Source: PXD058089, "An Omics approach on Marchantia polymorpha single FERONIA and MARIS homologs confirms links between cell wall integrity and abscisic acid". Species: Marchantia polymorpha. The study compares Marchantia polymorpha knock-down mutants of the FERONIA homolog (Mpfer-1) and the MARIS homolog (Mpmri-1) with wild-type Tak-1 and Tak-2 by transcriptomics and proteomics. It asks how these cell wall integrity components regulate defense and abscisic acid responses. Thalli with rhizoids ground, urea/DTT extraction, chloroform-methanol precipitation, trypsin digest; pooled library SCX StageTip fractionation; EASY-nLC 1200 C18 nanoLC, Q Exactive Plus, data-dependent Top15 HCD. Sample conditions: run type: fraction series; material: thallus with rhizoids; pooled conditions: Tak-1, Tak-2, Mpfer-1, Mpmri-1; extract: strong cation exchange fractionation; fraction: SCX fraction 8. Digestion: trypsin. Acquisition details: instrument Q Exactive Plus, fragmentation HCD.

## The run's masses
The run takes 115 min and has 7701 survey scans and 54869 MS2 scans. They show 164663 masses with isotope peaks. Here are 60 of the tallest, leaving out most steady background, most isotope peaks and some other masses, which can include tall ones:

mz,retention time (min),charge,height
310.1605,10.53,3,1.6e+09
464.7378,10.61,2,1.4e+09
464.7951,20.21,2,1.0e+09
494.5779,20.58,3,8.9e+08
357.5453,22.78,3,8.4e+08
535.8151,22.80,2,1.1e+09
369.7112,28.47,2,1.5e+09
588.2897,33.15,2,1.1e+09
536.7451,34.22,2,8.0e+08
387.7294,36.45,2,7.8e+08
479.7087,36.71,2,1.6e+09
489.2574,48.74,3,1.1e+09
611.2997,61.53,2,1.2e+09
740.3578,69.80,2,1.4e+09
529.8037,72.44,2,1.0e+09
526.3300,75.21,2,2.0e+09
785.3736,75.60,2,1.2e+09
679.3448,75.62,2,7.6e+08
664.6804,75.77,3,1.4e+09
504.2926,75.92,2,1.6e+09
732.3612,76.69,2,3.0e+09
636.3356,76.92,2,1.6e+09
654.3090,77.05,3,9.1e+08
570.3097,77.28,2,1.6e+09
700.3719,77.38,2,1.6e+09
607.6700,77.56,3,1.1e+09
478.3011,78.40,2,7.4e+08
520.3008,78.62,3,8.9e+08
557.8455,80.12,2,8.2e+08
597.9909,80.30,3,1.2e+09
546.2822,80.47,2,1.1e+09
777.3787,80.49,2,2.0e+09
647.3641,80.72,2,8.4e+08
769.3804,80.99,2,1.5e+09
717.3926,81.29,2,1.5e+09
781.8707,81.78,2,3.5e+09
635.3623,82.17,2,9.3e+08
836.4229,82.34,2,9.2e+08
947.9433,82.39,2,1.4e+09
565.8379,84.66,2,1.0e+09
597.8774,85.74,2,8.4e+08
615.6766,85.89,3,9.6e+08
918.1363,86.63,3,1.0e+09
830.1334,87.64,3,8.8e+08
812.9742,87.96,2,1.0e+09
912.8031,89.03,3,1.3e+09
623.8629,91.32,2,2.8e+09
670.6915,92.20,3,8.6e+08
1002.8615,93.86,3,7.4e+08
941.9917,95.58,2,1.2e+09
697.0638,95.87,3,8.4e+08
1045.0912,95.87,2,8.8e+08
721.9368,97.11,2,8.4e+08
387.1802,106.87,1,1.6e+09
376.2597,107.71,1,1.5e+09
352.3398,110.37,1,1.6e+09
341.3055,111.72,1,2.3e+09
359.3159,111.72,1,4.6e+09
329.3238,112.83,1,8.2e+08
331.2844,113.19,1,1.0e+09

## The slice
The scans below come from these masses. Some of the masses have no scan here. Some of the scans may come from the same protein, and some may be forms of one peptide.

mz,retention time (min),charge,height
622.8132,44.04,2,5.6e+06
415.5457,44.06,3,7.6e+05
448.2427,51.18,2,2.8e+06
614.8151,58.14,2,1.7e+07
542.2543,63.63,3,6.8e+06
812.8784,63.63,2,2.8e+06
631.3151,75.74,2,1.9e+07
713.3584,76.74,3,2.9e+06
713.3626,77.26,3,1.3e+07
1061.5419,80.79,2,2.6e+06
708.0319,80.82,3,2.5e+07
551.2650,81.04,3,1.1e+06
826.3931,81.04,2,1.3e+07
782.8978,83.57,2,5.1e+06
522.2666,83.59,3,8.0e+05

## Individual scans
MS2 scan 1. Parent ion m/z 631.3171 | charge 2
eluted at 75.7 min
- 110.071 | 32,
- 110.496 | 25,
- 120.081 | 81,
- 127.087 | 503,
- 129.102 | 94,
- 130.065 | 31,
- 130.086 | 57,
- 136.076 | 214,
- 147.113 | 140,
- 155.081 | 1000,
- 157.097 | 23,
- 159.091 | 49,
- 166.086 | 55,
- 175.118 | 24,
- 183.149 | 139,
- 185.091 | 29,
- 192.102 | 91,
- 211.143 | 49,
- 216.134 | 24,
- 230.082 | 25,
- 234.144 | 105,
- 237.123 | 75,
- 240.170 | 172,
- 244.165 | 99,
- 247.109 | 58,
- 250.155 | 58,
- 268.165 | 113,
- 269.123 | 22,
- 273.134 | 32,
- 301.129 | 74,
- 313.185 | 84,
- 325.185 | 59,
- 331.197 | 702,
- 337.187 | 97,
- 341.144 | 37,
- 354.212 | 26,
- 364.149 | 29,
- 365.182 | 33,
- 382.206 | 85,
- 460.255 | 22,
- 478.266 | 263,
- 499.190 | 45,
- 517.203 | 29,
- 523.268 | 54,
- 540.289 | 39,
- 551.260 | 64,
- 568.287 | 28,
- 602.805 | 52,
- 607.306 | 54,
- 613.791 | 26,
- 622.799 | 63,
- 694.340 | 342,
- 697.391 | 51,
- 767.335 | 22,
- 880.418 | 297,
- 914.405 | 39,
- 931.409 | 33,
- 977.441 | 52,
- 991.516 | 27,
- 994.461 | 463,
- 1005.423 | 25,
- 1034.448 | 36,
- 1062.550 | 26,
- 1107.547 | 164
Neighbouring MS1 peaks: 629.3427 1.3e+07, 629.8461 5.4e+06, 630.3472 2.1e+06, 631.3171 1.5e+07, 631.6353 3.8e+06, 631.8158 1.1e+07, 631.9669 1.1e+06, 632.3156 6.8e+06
Leading candidate: GPINWSEFPSK (prob. 99%)
Protein: Alpha-1,4 glucan phosphorylase (AXG93_1335s1250, A0A176W7D3)
Annotation:
y1: 147.113
y2: 234.144
y3: 331.197
y4: 478.266
y5: 607.306
y6: 694.340
y7: 880.418
y8: 994.461
y9: 1107.547
y10²⁺: 602.805
b2: 155.081
b3: 268.165
b4: 382.206
b5: 568.287
y1-H2O: 129.102
y1-NH3: 130.086
y2-H2O: 216.134
y3-H2O: 313.185
y4-H2O: 460.255
y8-NH3: 977.441
b3-H2O: 250.155
b4-NH3: 365.182
b5-NH3: 551.260
b7-NH3: 767.335
b8-NH3: 914.405
a2: 127.087
a3: 240.170
a4: 354.212
a5: 540.289
precursor-NH3²⁺: 622.799
int PS-CO: 157.097
int PI-CO: 183.149
int PS: 185.091
int PI: 211.143
int NW-CO: 273.134
int NW: 301.129
int PIN: 325.185
int SEF: 364.149
int NWSE: 517.203
immonium F: 120.081
immonium W: 159.091

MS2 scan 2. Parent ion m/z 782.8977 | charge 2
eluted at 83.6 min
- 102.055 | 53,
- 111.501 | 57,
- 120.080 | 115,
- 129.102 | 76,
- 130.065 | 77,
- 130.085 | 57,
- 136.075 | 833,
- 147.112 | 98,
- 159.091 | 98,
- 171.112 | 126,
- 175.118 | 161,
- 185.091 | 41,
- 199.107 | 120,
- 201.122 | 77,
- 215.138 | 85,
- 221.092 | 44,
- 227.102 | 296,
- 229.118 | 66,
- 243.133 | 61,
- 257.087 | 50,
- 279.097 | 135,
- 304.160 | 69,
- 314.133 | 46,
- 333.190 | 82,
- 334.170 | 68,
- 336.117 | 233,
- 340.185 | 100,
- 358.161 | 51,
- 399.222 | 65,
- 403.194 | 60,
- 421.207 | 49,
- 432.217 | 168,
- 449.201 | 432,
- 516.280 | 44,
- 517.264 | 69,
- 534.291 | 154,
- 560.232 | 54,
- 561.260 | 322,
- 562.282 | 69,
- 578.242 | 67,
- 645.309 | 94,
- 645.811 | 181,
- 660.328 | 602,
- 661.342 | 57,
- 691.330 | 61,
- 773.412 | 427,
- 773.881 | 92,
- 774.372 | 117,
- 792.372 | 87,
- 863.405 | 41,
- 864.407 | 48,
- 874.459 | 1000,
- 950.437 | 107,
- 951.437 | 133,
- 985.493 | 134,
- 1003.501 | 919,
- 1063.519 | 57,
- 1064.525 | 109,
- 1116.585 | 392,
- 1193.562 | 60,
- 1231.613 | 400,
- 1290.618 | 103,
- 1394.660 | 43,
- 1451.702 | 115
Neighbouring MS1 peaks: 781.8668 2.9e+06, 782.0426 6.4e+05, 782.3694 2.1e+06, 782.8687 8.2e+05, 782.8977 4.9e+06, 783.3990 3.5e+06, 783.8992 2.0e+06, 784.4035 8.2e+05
Leading candidate: LGYDLETIVEQER (prob. 99%)
Protein: Alpha-1,4 glucan phosphorylase (AXG93_1335s1250, A0A176W7D3)
Annotation:
y1: 175.118
y2: 304.160
y3: 432.217
y4: 561.260
y5: 660.328
y6: 773.412
y7: 874.459
y8: 1003.501
y9: 1116.585
y10: 1231.613
y12: 1451.702
b2: 171.112
b4: 449.201
b5: 562.282
b6: 691.330
b7: 792.372
y8-H2O: 985.493
a4: 421.207
a5: 534.291
precursor-H2O²⁺: 773.881
int DL-CO: 201.122
int TI: 215.138
int GY: 221.092
int DL: 229.118
int LE: 243.133
int YD: 279.097
int GYD: 336.117
int DLE: 358.161
immonium E: 102.055
immonium Y: 136.075

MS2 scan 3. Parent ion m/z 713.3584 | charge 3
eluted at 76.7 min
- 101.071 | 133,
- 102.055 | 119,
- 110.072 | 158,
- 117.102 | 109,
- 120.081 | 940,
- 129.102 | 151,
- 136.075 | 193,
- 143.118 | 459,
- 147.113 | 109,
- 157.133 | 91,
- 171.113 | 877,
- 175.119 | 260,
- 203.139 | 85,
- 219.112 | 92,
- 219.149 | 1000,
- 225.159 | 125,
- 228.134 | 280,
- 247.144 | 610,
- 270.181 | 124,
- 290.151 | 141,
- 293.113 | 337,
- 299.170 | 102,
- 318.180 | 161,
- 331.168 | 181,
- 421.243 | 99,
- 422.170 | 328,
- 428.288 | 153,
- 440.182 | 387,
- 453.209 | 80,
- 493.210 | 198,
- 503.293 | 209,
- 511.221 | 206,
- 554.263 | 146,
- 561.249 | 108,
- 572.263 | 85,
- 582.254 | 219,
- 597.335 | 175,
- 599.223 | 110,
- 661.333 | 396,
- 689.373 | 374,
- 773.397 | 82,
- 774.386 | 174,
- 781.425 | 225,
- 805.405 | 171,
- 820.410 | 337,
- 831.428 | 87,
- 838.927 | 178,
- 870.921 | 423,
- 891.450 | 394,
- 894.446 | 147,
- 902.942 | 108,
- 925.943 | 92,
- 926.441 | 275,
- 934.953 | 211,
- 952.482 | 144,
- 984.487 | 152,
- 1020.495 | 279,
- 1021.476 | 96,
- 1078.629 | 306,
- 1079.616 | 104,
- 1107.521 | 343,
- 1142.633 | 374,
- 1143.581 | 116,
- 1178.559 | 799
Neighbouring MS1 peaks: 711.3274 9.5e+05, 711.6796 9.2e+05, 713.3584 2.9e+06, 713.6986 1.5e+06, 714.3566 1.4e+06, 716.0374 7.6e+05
Leading candidate: VAVQMNDTHPTLAVPELM(+15.99)R (prob. 90%)
Protein: Alpha-1,4 glucan phosphorylase (AXG93_1335s1250, A0A176W7D3)
Annotation:
y1: 175.119
y5: 661.333
y5²⁺: 331.168
y10: 1142.633
y14²⁺: 805.405
y15²⁺: 870.921
y16²⁺: 934.953
y17²⁺: 984.487
b2: 171.113
b3: 270.181
y5-CH4SO: 597.335
y5-CH4SO²⁺: 299.170
y10-CH4SO: 1078.629
y15-CH4SO²⁺: 838.927
y16-H2O²⁺: 925.943
y16-NH3²⁺: 926.441
y17-CH4SO²⁺: 952.482
a2: 143.118
immonium Q: 101.071
immonium E: 102.055
immonium H: 110.072

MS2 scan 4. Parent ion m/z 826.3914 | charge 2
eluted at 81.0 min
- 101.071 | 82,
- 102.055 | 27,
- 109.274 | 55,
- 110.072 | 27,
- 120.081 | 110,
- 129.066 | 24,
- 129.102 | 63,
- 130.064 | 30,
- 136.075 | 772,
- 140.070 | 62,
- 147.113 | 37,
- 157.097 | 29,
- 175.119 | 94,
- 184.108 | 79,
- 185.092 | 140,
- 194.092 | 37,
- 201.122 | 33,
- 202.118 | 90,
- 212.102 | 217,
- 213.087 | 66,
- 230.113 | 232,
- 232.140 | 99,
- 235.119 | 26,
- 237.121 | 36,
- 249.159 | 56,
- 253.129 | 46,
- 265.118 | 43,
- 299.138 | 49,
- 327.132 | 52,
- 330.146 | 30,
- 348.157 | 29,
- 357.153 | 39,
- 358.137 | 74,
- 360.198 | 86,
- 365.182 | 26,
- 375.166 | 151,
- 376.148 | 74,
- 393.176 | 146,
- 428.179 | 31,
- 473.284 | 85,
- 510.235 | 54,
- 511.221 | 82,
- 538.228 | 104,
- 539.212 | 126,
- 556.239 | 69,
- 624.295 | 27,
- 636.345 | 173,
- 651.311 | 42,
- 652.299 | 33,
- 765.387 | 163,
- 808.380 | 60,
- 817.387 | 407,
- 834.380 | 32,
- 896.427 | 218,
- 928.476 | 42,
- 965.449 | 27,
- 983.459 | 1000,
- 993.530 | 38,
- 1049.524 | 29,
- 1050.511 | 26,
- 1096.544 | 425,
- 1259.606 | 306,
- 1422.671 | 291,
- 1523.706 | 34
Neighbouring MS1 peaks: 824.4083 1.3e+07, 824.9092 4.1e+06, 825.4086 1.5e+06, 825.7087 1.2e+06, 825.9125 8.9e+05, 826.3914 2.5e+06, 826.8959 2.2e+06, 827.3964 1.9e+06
Leading candidate: QTYYISMEYLQGR (prob. 99%)
Protein: Alpha-1,4 glucan phosphorylase (AXG93_1335s1250, A0A176W7D3)
Annotation:
y1: 175.119
y2: 232.140
y3: 360.198
y4: 473.284
y5: 636.345
y6: 765.387
y7: 896.427
y8: 983.459
y9: 1096.544
y10: 1259.606
y11: 1422.671
y12: 1523.706
b2: 230.113
b3: 393.176
b4: 556.239
y8-H2O: 965.449
b2-H2O: 212.102
b2-NH3: 213.087
b3-H2O: 375.166
b3-NH3: 376.148
b4-H2O: 538.228
b4-NH3: 539.212
b5-H2O: 651.311
b5-NH3: 652.299
a1: 101.071
a2: 202.118
a3: 365.182
precursor-H2O²⁺: 817.387
int IS: 201.122
int TY-CO: 237.121
int TY: 265.118
int YY-CO: 299.138
int YY: 327.132
int TYY: 428.179
immonium E: 102.055
immonium Y: 136.075

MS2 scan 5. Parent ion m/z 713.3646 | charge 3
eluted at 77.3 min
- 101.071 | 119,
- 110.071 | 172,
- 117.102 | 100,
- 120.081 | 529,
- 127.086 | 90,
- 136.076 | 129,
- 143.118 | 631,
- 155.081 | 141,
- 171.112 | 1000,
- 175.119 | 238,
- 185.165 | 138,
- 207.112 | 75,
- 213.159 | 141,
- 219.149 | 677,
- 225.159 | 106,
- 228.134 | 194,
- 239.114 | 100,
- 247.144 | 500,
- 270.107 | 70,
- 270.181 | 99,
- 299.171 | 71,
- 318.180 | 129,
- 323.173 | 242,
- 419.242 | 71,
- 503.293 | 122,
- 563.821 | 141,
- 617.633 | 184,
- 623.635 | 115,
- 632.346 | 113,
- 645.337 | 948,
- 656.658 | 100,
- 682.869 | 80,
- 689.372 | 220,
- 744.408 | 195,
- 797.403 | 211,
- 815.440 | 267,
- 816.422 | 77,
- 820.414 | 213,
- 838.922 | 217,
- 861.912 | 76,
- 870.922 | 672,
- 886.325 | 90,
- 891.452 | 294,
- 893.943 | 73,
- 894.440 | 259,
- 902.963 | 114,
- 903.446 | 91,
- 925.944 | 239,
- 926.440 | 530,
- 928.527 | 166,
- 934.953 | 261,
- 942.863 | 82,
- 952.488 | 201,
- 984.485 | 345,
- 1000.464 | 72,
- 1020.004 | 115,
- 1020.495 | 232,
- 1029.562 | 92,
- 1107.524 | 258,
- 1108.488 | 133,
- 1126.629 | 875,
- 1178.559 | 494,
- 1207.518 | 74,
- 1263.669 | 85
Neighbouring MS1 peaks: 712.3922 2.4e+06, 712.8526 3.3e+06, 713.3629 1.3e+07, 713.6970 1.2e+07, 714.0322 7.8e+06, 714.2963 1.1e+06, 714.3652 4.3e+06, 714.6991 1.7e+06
The same precursor as scan 3. A modification may sit on another residue here, which would move the fragments between the two sites. The peaks in common include that scan's b2, b3, y1, y15²⁺, y16²⁺ and y17²⁺.
Leading candidate: VAVQM(+15.99)NDTHPTLAVPELMR (prob. 99%)
Protein: Alpha-1,4 glucan phosphorylase (AXG93_1335s1250, A0A176W7D3)
Annotation:
y1: 175.119
y3: 419.242
y5: 645.337
y5²⁺: 323.173
y6: 744.408
y7: 815.440
y8: 928.527
y10: 1126.629
y10²⁺: 563.821
y11²⁺: 632.346
y12²⁺: 682.869
y14²⁺: 797.403
y15²⁺: 870.922
y16²⁺: 934.953
y16³⁺: 623.635
y17²⁺: 984.485
y17³⁺: 656.658
y18²⁺: 1020.004
b2: 171.112
b3: 270.181
y15-CH4SO²⁺: 838.922
y15-H2O²⁺: 861.912
y16-H2O²⁺: 925.944
y16-NH3²⁺: 926.440
y17-CH4SO²⁺: 952.488
a2: 143.118
int VQ: 228.134
int TH: 239.114
int AVQ: 299.171
immonium Q: 101.071
immonium H: 110.071

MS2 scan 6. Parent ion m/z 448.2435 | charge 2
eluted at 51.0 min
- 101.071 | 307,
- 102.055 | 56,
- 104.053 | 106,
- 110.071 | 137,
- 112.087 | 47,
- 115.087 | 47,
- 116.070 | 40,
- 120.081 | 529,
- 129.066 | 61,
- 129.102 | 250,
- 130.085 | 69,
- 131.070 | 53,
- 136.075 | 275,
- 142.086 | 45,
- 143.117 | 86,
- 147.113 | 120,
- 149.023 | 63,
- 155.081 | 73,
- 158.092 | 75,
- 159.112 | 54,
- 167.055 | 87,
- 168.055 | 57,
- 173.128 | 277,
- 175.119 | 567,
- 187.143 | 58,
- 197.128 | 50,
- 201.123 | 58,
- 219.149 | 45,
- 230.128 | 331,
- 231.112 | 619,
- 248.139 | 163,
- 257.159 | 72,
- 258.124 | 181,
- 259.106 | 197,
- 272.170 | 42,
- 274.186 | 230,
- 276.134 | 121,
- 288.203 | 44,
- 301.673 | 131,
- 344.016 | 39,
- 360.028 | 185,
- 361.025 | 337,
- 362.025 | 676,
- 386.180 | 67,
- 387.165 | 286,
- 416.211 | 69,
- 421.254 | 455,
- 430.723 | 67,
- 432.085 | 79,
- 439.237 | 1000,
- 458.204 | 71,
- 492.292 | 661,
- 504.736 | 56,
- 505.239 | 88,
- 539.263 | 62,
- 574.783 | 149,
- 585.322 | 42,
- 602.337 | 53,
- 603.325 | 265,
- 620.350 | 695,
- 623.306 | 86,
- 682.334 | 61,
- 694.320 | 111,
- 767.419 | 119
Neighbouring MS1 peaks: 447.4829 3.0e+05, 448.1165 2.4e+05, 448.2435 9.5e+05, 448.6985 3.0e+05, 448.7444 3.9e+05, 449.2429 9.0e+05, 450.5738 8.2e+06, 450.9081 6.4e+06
Leading candidate: QFQAFVR (prob. 99%)
Protein: Alpha-1,4 glucan phosphorylase (AXG93_1335s1250, A0A176W7D3)
Annotation:
y1: 175.119
y2: 274.186
y3: 421.254
y4: 492.292
y5: 620.350
y6: 767.419
b2: 276.134
y1-NH3: 158.092
y2-NH3: 257.159
y5-NH3: 603.325
b2-H2O: 258.124
b2-NH3: 259.106
b3-H2O: 386.180
b3-NH3: 387.165
b4-NH3: 458.204
a1: 101.071
a2: 248.139
precursor-H2O²⁺: 439.237
immonium R-NH3: 112.087
immonium F: 120.081

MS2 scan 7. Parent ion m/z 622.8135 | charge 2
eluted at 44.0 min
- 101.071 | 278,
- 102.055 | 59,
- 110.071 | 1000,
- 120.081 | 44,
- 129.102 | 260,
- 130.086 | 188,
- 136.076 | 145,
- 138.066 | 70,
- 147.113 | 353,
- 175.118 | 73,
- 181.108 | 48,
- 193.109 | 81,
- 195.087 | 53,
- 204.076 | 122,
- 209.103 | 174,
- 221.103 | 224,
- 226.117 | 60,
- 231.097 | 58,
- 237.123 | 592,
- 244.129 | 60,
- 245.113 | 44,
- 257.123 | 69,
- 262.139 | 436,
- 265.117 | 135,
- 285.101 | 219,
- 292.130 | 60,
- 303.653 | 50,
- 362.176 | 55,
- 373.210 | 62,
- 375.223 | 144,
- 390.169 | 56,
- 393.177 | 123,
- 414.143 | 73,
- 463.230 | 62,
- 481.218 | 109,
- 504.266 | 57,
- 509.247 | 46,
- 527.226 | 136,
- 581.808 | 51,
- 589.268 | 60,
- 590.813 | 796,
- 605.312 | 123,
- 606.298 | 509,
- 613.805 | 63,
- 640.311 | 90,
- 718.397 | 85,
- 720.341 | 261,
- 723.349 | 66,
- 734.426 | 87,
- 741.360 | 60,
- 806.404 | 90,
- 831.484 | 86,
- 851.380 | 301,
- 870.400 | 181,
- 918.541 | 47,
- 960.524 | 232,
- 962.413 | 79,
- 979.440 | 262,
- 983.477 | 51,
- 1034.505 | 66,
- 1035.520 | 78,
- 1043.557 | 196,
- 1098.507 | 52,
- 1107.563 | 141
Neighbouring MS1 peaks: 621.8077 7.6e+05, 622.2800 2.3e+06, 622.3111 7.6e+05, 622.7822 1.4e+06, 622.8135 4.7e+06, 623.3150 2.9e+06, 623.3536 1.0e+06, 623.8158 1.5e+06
Leading candidate: HM(+15.99)EIITEIDK (prob. 99%)
Protein: Alpha-1,4 glucan phosphorylase (AXG93_1335s1250, A0A176W7D3)
Annotation:
y1: 147.113
y2: 262.139
y3: 375.223
y4: 504.266
y5: 605.312
y6: 718.397
y7: 831.484
y8: 960.524
y9: 1107.563
b2: 285.101
b3: 414.143
b4: 527.226
b5: 640.311
b6: 741.360
b7: 870.400
b8: 983.477
b9: 1098.507
y1-H2O: 129.102
y1-NH3: 130.086
y2-H2O: 244.129
y2-NH3: 245.113
y9-CH4SO: 1043.557
b2-CH4SO: 221.103
b4-CH4SO: 463.230
b6-H2O: 723.349
b6-H2O²⁺: 362.176
b7-CH4SO: 806.404
precursor-CH4SO²⁺: 590.813
precursor-H2O²⁺: 613.805
int M(+15.99)EI: 390.169
immonium E: 102.055
immonium H: 110.071
Likely co-fragmented peptide: TYQMNPGNYR (2+), giving y1 175.118, b2 265.117, b3 393.177, y4 509.247, y5 606.298, y6 720.341, y7 851.380, y8 979.440

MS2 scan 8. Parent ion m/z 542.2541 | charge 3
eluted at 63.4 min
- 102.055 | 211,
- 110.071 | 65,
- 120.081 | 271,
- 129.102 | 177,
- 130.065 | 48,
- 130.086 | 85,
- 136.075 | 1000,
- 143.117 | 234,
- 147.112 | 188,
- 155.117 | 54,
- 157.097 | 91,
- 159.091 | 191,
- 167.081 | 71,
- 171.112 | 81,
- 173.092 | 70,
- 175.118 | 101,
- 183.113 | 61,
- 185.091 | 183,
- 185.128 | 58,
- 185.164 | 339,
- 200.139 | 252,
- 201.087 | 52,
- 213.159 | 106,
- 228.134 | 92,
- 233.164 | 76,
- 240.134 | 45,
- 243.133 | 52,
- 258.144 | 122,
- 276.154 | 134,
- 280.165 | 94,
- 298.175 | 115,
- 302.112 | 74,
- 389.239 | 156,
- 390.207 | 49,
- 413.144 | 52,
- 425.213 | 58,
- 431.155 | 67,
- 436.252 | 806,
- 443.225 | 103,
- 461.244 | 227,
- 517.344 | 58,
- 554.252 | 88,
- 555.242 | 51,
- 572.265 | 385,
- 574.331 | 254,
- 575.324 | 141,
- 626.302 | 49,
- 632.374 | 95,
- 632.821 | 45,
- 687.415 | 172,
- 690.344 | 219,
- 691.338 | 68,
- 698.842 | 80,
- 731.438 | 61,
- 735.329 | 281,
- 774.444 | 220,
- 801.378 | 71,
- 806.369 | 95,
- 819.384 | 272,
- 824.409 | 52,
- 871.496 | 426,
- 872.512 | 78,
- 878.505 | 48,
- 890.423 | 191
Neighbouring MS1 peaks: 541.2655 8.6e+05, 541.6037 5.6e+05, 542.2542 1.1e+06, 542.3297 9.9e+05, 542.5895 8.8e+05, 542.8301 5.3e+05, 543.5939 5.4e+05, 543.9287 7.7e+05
Leading candidate: KGQEEYAEDWLEK (prob. 99%)
Protein: Alpha-1,4 glucan phosphorylase (AXG93_1335s1250, A0A176W7D3)
Annotation:
y1: 147.112
y2: 276.154
y3: 389.239
y5: 690.344
y6: 819.384
y7: 890.423
b4: 443.225
b5: 572.265
b6: 735.329
b7: 806.369
y1-H2O: 129.102
y1-NH3: 130.086
y2-H2O: 258.144
y6-H2O: 801.378
b4-H2O: 425.213
b5-H2O: 554.252
b5-NH3: 555.242
int EDW-H2O: 413.144
int EDW: 431.155
immonium E: 102.055
immonium Y: 136.075
immonium W: 159.091

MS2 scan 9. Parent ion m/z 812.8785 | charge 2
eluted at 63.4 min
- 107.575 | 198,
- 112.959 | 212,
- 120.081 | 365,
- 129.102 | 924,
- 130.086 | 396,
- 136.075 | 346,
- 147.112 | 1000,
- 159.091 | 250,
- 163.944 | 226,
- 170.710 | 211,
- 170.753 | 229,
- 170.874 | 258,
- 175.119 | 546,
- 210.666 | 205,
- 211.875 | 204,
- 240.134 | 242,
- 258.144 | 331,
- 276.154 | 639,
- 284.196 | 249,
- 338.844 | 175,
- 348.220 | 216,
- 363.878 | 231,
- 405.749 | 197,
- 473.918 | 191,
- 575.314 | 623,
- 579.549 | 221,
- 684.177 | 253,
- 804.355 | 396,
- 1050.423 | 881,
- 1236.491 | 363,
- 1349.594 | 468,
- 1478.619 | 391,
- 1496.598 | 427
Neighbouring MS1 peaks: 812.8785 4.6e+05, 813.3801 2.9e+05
Leading candidate: KGQEEYAEDWLEK (prob. 90%)
Protein: Alpha-1,4 glucan phosphorylase (AXG93_1335s1250, A0A176W7D3)
Annotation:
y1: 147.112
y2: 276.154
y4: 575.314
b9: 1050.423
b10: 1236.491
b11: 1349.594
b12: 1478.619
y1-H2O: 129.102
y1-NH3: 130.086
y2-H2O: 258.144
precursor-NH3²⁺: 804.355
immonium Y: 136.075
immonium W: 159.091

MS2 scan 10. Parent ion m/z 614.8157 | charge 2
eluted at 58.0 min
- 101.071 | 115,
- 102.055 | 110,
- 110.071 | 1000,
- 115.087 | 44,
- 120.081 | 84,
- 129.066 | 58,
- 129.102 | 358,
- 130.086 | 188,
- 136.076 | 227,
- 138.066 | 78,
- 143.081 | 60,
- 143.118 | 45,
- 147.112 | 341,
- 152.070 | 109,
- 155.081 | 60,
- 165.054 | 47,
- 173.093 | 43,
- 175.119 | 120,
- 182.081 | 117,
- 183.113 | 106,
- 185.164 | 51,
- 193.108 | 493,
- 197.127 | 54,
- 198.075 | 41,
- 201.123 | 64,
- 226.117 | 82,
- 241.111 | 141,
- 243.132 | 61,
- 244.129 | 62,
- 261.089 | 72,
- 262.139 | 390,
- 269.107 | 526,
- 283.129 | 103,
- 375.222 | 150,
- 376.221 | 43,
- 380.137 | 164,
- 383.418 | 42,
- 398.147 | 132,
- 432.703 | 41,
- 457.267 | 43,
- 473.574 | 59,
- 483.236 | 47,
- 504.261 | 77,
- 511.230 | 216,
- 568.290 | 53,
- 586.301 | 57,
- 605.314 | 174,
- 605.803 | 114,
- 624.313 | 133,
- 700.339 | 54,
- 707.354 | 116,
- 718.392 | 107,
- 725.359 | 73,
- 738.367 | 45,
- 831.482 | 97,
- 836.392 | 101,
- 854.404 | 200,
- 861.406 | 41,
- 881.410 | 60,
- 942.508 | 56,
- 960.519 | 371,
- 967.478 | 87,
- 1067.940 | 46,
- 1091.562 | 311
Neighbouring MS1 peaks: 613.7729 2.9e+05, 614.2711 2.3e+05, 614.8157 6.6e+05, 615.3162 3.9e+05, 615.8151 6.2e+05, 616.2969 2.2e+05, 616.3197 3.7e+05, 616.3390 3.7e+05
Compared with scan 7, this peptide measures about 16.00 Da lighter. Shared peaks include that scan's y1, y2, y3, y4, y5, y6, y7 and y8. Moved by the same mass: that scan's b2 to 269.107, b3 to 398.147, b4 to 511.230, b5 to 624.313, b6 to 725.359.
Leading candidate: HMEIITEIDK (prob. 99%)
Protein: Alpha-1,4 glucan phosphorylase (AXG93_1335s1250, A0A176W7D3)
Annotation:
y1: 147.112
y2: 262.139
y3: 375.222
y4: 504.261
y5: 605.314
y6: 718.392
y7: 831.482
y8: 960.519
y9: 1091.562
b2: 269.107
b3: 398.147
b4: 511.230
b5: 624.313
b6: 725.359
b7: 854.404
b8: 967.478
y1-H2O: 129.102
y1-NH3: 130.086
y2-H2O: 244.129
y8-H2O: 942.508
b3-H2O: 380.137
b6-H2O: 707.354
b7-H2O: 836.392
a2: 241.111
a4: 483.236
precursor-H2O²⁺: 605.803
int EI: 243.132
int ME: 261.089
int EIIT: 457.267
immonium E: 102.055
immonium H: 110.071

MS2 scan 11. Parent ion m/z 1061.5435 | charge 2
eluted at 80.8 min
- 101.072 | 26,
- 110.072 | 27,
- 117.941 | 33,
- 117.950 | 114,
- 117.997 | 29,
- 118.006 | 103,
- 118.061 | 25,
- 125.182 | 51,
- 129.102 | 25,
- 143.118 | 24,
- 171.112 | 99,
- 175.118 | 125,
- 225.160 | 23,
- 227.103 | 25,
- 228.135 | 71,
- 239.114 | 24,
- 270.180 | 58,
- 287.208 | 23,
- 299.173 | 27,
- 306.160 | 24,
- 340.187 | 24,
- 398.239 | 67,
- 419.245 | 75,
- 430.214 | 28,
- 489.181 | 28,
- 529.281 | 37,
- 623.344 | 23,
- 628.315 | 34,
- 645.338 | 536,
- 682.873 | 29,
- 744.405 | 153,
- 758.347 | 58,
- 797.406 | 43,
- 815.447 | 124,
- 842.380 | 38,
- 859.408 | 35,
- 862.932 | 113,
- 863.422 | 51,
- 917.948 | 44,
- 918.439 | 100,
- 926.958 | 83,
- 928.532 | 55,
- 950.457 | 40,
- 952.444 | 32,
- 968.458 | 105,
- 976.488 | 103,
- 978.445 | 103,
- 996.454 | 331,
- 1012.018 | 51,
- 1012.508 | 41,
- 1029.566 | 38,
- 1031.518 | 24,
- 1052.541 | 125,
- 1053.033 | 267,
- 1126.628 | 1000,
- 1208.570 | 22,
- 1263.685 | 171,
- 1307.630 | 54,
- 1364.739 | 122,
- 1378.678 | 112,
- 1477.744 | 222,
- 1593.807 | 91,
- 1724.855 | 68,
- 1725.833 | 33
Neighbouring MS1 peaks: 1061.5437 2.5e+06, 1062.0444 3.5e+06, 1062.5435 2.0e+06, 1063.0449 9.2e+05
Against scan 3, this peptide measures about 15.98 Da lighter. The peaks in common include that scan's b2, b3 and y1. Moved by the same mass, divided by the ion's charge: that scan's y5 to 645.338, y10 to 1126.628, y14²⁺ to 797.406, y15²⁺ to 862.932, y16²⁺ to 926.958.
Leading candidate: VAVQMNDTHPTLAVPELMR (prob. 99%)
Protein: Alpha-1,4 glucan phosphorylase (AXG93_1335s1250, A0A176W7D3)
Annotation:
y1: 175.118
y2: 306.160
y3: 419.245
y5: 645.338
y6: 744.405
y7: 815.447
y8: 928.532
y9: 1029.566
y10: 1126.628
y11: 1263.685
y12: 1364.739
y12²⁺: 682.873
y14: 1593.807
y14²⁺: 797.406
y15: 1724.855
y15²⁺: 862.932
y16²⁺: 926.958
y17²⁺: 976.488
y18²⁺: 1012.018
b2: 171.112
b3: 270.180
b4: 398.239
b5: 529.281
b7: 758.347
b8: 859.408
b9: 996.454
b12: 1307.630
b13: 1378.678
b14: 1477.744
y5-NH3: 628.315
y11-H2O²⁺: 623.344
y16-H2O²⁺: 917.948
y16-NH3²⁺: 918.439
b8-NH3: 842.380
b9-H2O: 978.445
a2: 143.118
a9: 968.458
precursor-H2O²⁺: 1052.541
precursor-NH3²⁺: 1053.033
int PE: 227.103
int VQ: 228.135
int TH: 239.114
int AVQ: 299.173
int PEL: 340.187
int AVQM: 430.214
immonium Q: 101.072
immonium H: 110.072

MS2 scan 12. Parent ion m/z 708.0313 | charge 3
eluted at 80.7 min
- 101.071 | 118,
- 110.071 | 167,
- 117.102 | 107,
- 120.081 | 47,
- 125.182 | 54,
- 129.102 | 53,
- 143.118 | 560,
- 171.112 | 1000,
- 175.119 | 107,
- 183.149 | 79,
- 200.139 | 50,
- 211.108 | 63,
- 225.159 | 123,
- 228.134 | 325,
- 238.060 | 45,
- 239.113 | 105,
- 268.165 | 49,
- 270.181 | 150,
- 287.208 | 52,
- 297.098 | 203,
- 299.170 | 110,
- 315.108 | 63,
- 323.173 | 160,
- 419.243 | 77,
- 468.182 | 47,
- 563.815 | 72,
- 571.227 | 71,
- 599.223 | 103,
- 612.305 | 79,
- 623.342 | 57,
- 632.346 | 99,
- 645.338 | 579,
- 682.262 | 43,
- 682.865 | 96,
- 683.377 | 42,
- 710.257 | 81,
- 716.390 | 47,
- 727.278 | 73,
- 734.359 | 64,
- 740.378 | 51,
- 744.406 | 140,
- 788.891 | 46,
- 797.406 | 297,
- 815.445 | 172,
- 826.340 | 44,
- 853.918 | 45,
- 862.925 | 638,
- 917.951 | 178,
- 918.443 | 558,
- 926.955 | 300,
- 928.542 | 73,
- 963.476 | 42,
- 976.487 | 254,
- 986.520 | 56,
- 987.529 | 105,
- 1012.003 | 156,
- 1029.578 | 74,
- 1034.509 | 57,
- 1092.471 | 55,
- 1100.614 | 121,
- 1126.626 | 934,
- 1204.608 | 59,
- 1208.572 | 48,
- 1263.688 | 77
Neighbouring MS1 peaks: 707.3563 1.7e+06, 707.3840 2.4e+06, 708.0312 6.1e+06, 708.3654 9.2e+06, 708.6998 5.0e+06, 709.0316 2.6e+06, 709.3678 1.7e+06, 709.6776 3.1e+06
Same neutral mass as scan 11, at another charge and at about the same time. Recurring here: that scan's y10, y11, y12²⁺, y14²⁺, y15²⁺, y16²⁺, y17²⁺ and y18²⁺.
Leading candidate: VAVQMNDTHPTLAVPELMR (prob. 99%)
Protein: Alpha-1,4 glucan phosphorylase (AXG93_1335s1250, A0A176W7D3)
Annotation:
y1: 175.119
y3: 419.243
y5: 645.338
y5²⁺: 323.173
y6: 744.406
y7: 815.445
y9: 1029.578
y10: 1126.626
y10²⁺: 563.815
y11: 1263.688
y11²⁺: 632.346
y12²⁺: 682.865
y13²⁺: 740.378
y14²⁺: 797.406
y15²⁺: 862.925
y16²⁺: 926.955
y17²⁺: 976.487
y18²⁺: 1012.003
b2: 171.112
b3: 270.181
y11-H2O²⁺: 623.342
y14-NH3²⁺: 788.891
y15-H2O²⁺: 853.918
y16-H2O²⁺: 917.951
y16-NH3²⁺: 918.443
a2: 143.118
int VQ-CO: 200.139
int VQ: 228.134
int TH: 239.113
int AVP: 268.165
int AVQ: 299.170
int NDTH: 468.182
immonium Q: 101.071
immonium H: 110.071

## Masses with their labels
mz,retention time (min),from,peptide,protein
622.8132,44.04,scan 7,HM(+15.99)EIITEIDK,"Alpha-1,4 glucan phosphorylase (A0A176W7D3)"
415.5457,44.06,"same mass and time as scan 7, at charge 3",HM(+15.99)EIITEIDK,"Alpha-1,4 glucan phosphorylase (A0A176W7D3)"
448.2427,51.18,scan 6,QFQAFVR,"Alpha-1,4 glucan phosphorylase (A0A176W7D3)"
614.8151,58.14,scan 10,HMEIITEIDK,"Alpha-1,4 glucan phosphorylase (A0A176W7D3)"
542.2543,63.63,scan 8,KGQEEYAEDWLEK,"Alpha-1,4 glucan phosphorylase (A0A176W7D3)"
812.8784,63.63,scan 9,KGQEEYAEDWLEK,"Alpha-1,4 glucan phosphorylase (A0A176W7D3)"
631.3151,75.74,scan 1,GPINWSEFPSK,"Alpha-1,4 glucan phosphorylase (A0A176W7D3)"
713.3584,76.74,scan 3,VAVQMNDTHPTLAVPELM(+15.99)R,"Alpha-1,4 glucan phosphorylase (A0A176W7D3)"
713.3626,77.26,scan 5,VAVQM(+15.99)NDTHPTLAVPELMR,"Alpha-1,4 glucan phosphorylase (A0A176W7D3)"
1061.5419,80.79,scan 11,VAVQMNDTHPTLAVPELMR,"Alpha-1,4 glucan phosphorylase (A0A176W7D3)"
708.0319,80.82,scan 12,VAVQMNDTHPTLAVPELMR,"Alpha-1,4 glucan phosphorylase (A0A176W7D3)"
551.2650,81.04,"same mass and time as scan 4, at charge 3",QTYYISMEYLQGR,"Alpha-1,4 glucan phosphorylase (A0A176W7D3)"
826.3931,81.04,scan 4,QTYYISMEYLQGR,"Alpha-1,4 glucan phosphorylase (A0A176W7D3)"
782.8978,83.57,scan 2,LGYDLETIVEQER,"Alpha-1,4 glucan phosphorylase (A0A176W7D3)"
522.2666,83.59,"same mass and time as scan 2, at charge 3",LGYDLETIVEQER,"Alpha-1,4 glucan phosphorylase (A0A176W7D3)"

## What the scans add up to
- Scans 1, 2, 3, 4, 5, 6, 7, 8, 9, 10, 11 and 12: 7 peptides of Alpha-1,4 glucan phosphorylase (AXG93_1335s1250, A0A176W7D3). These scans cover residues 92-104, 126-138, 184-196, 332-361 and 409-425 of its 849 residues.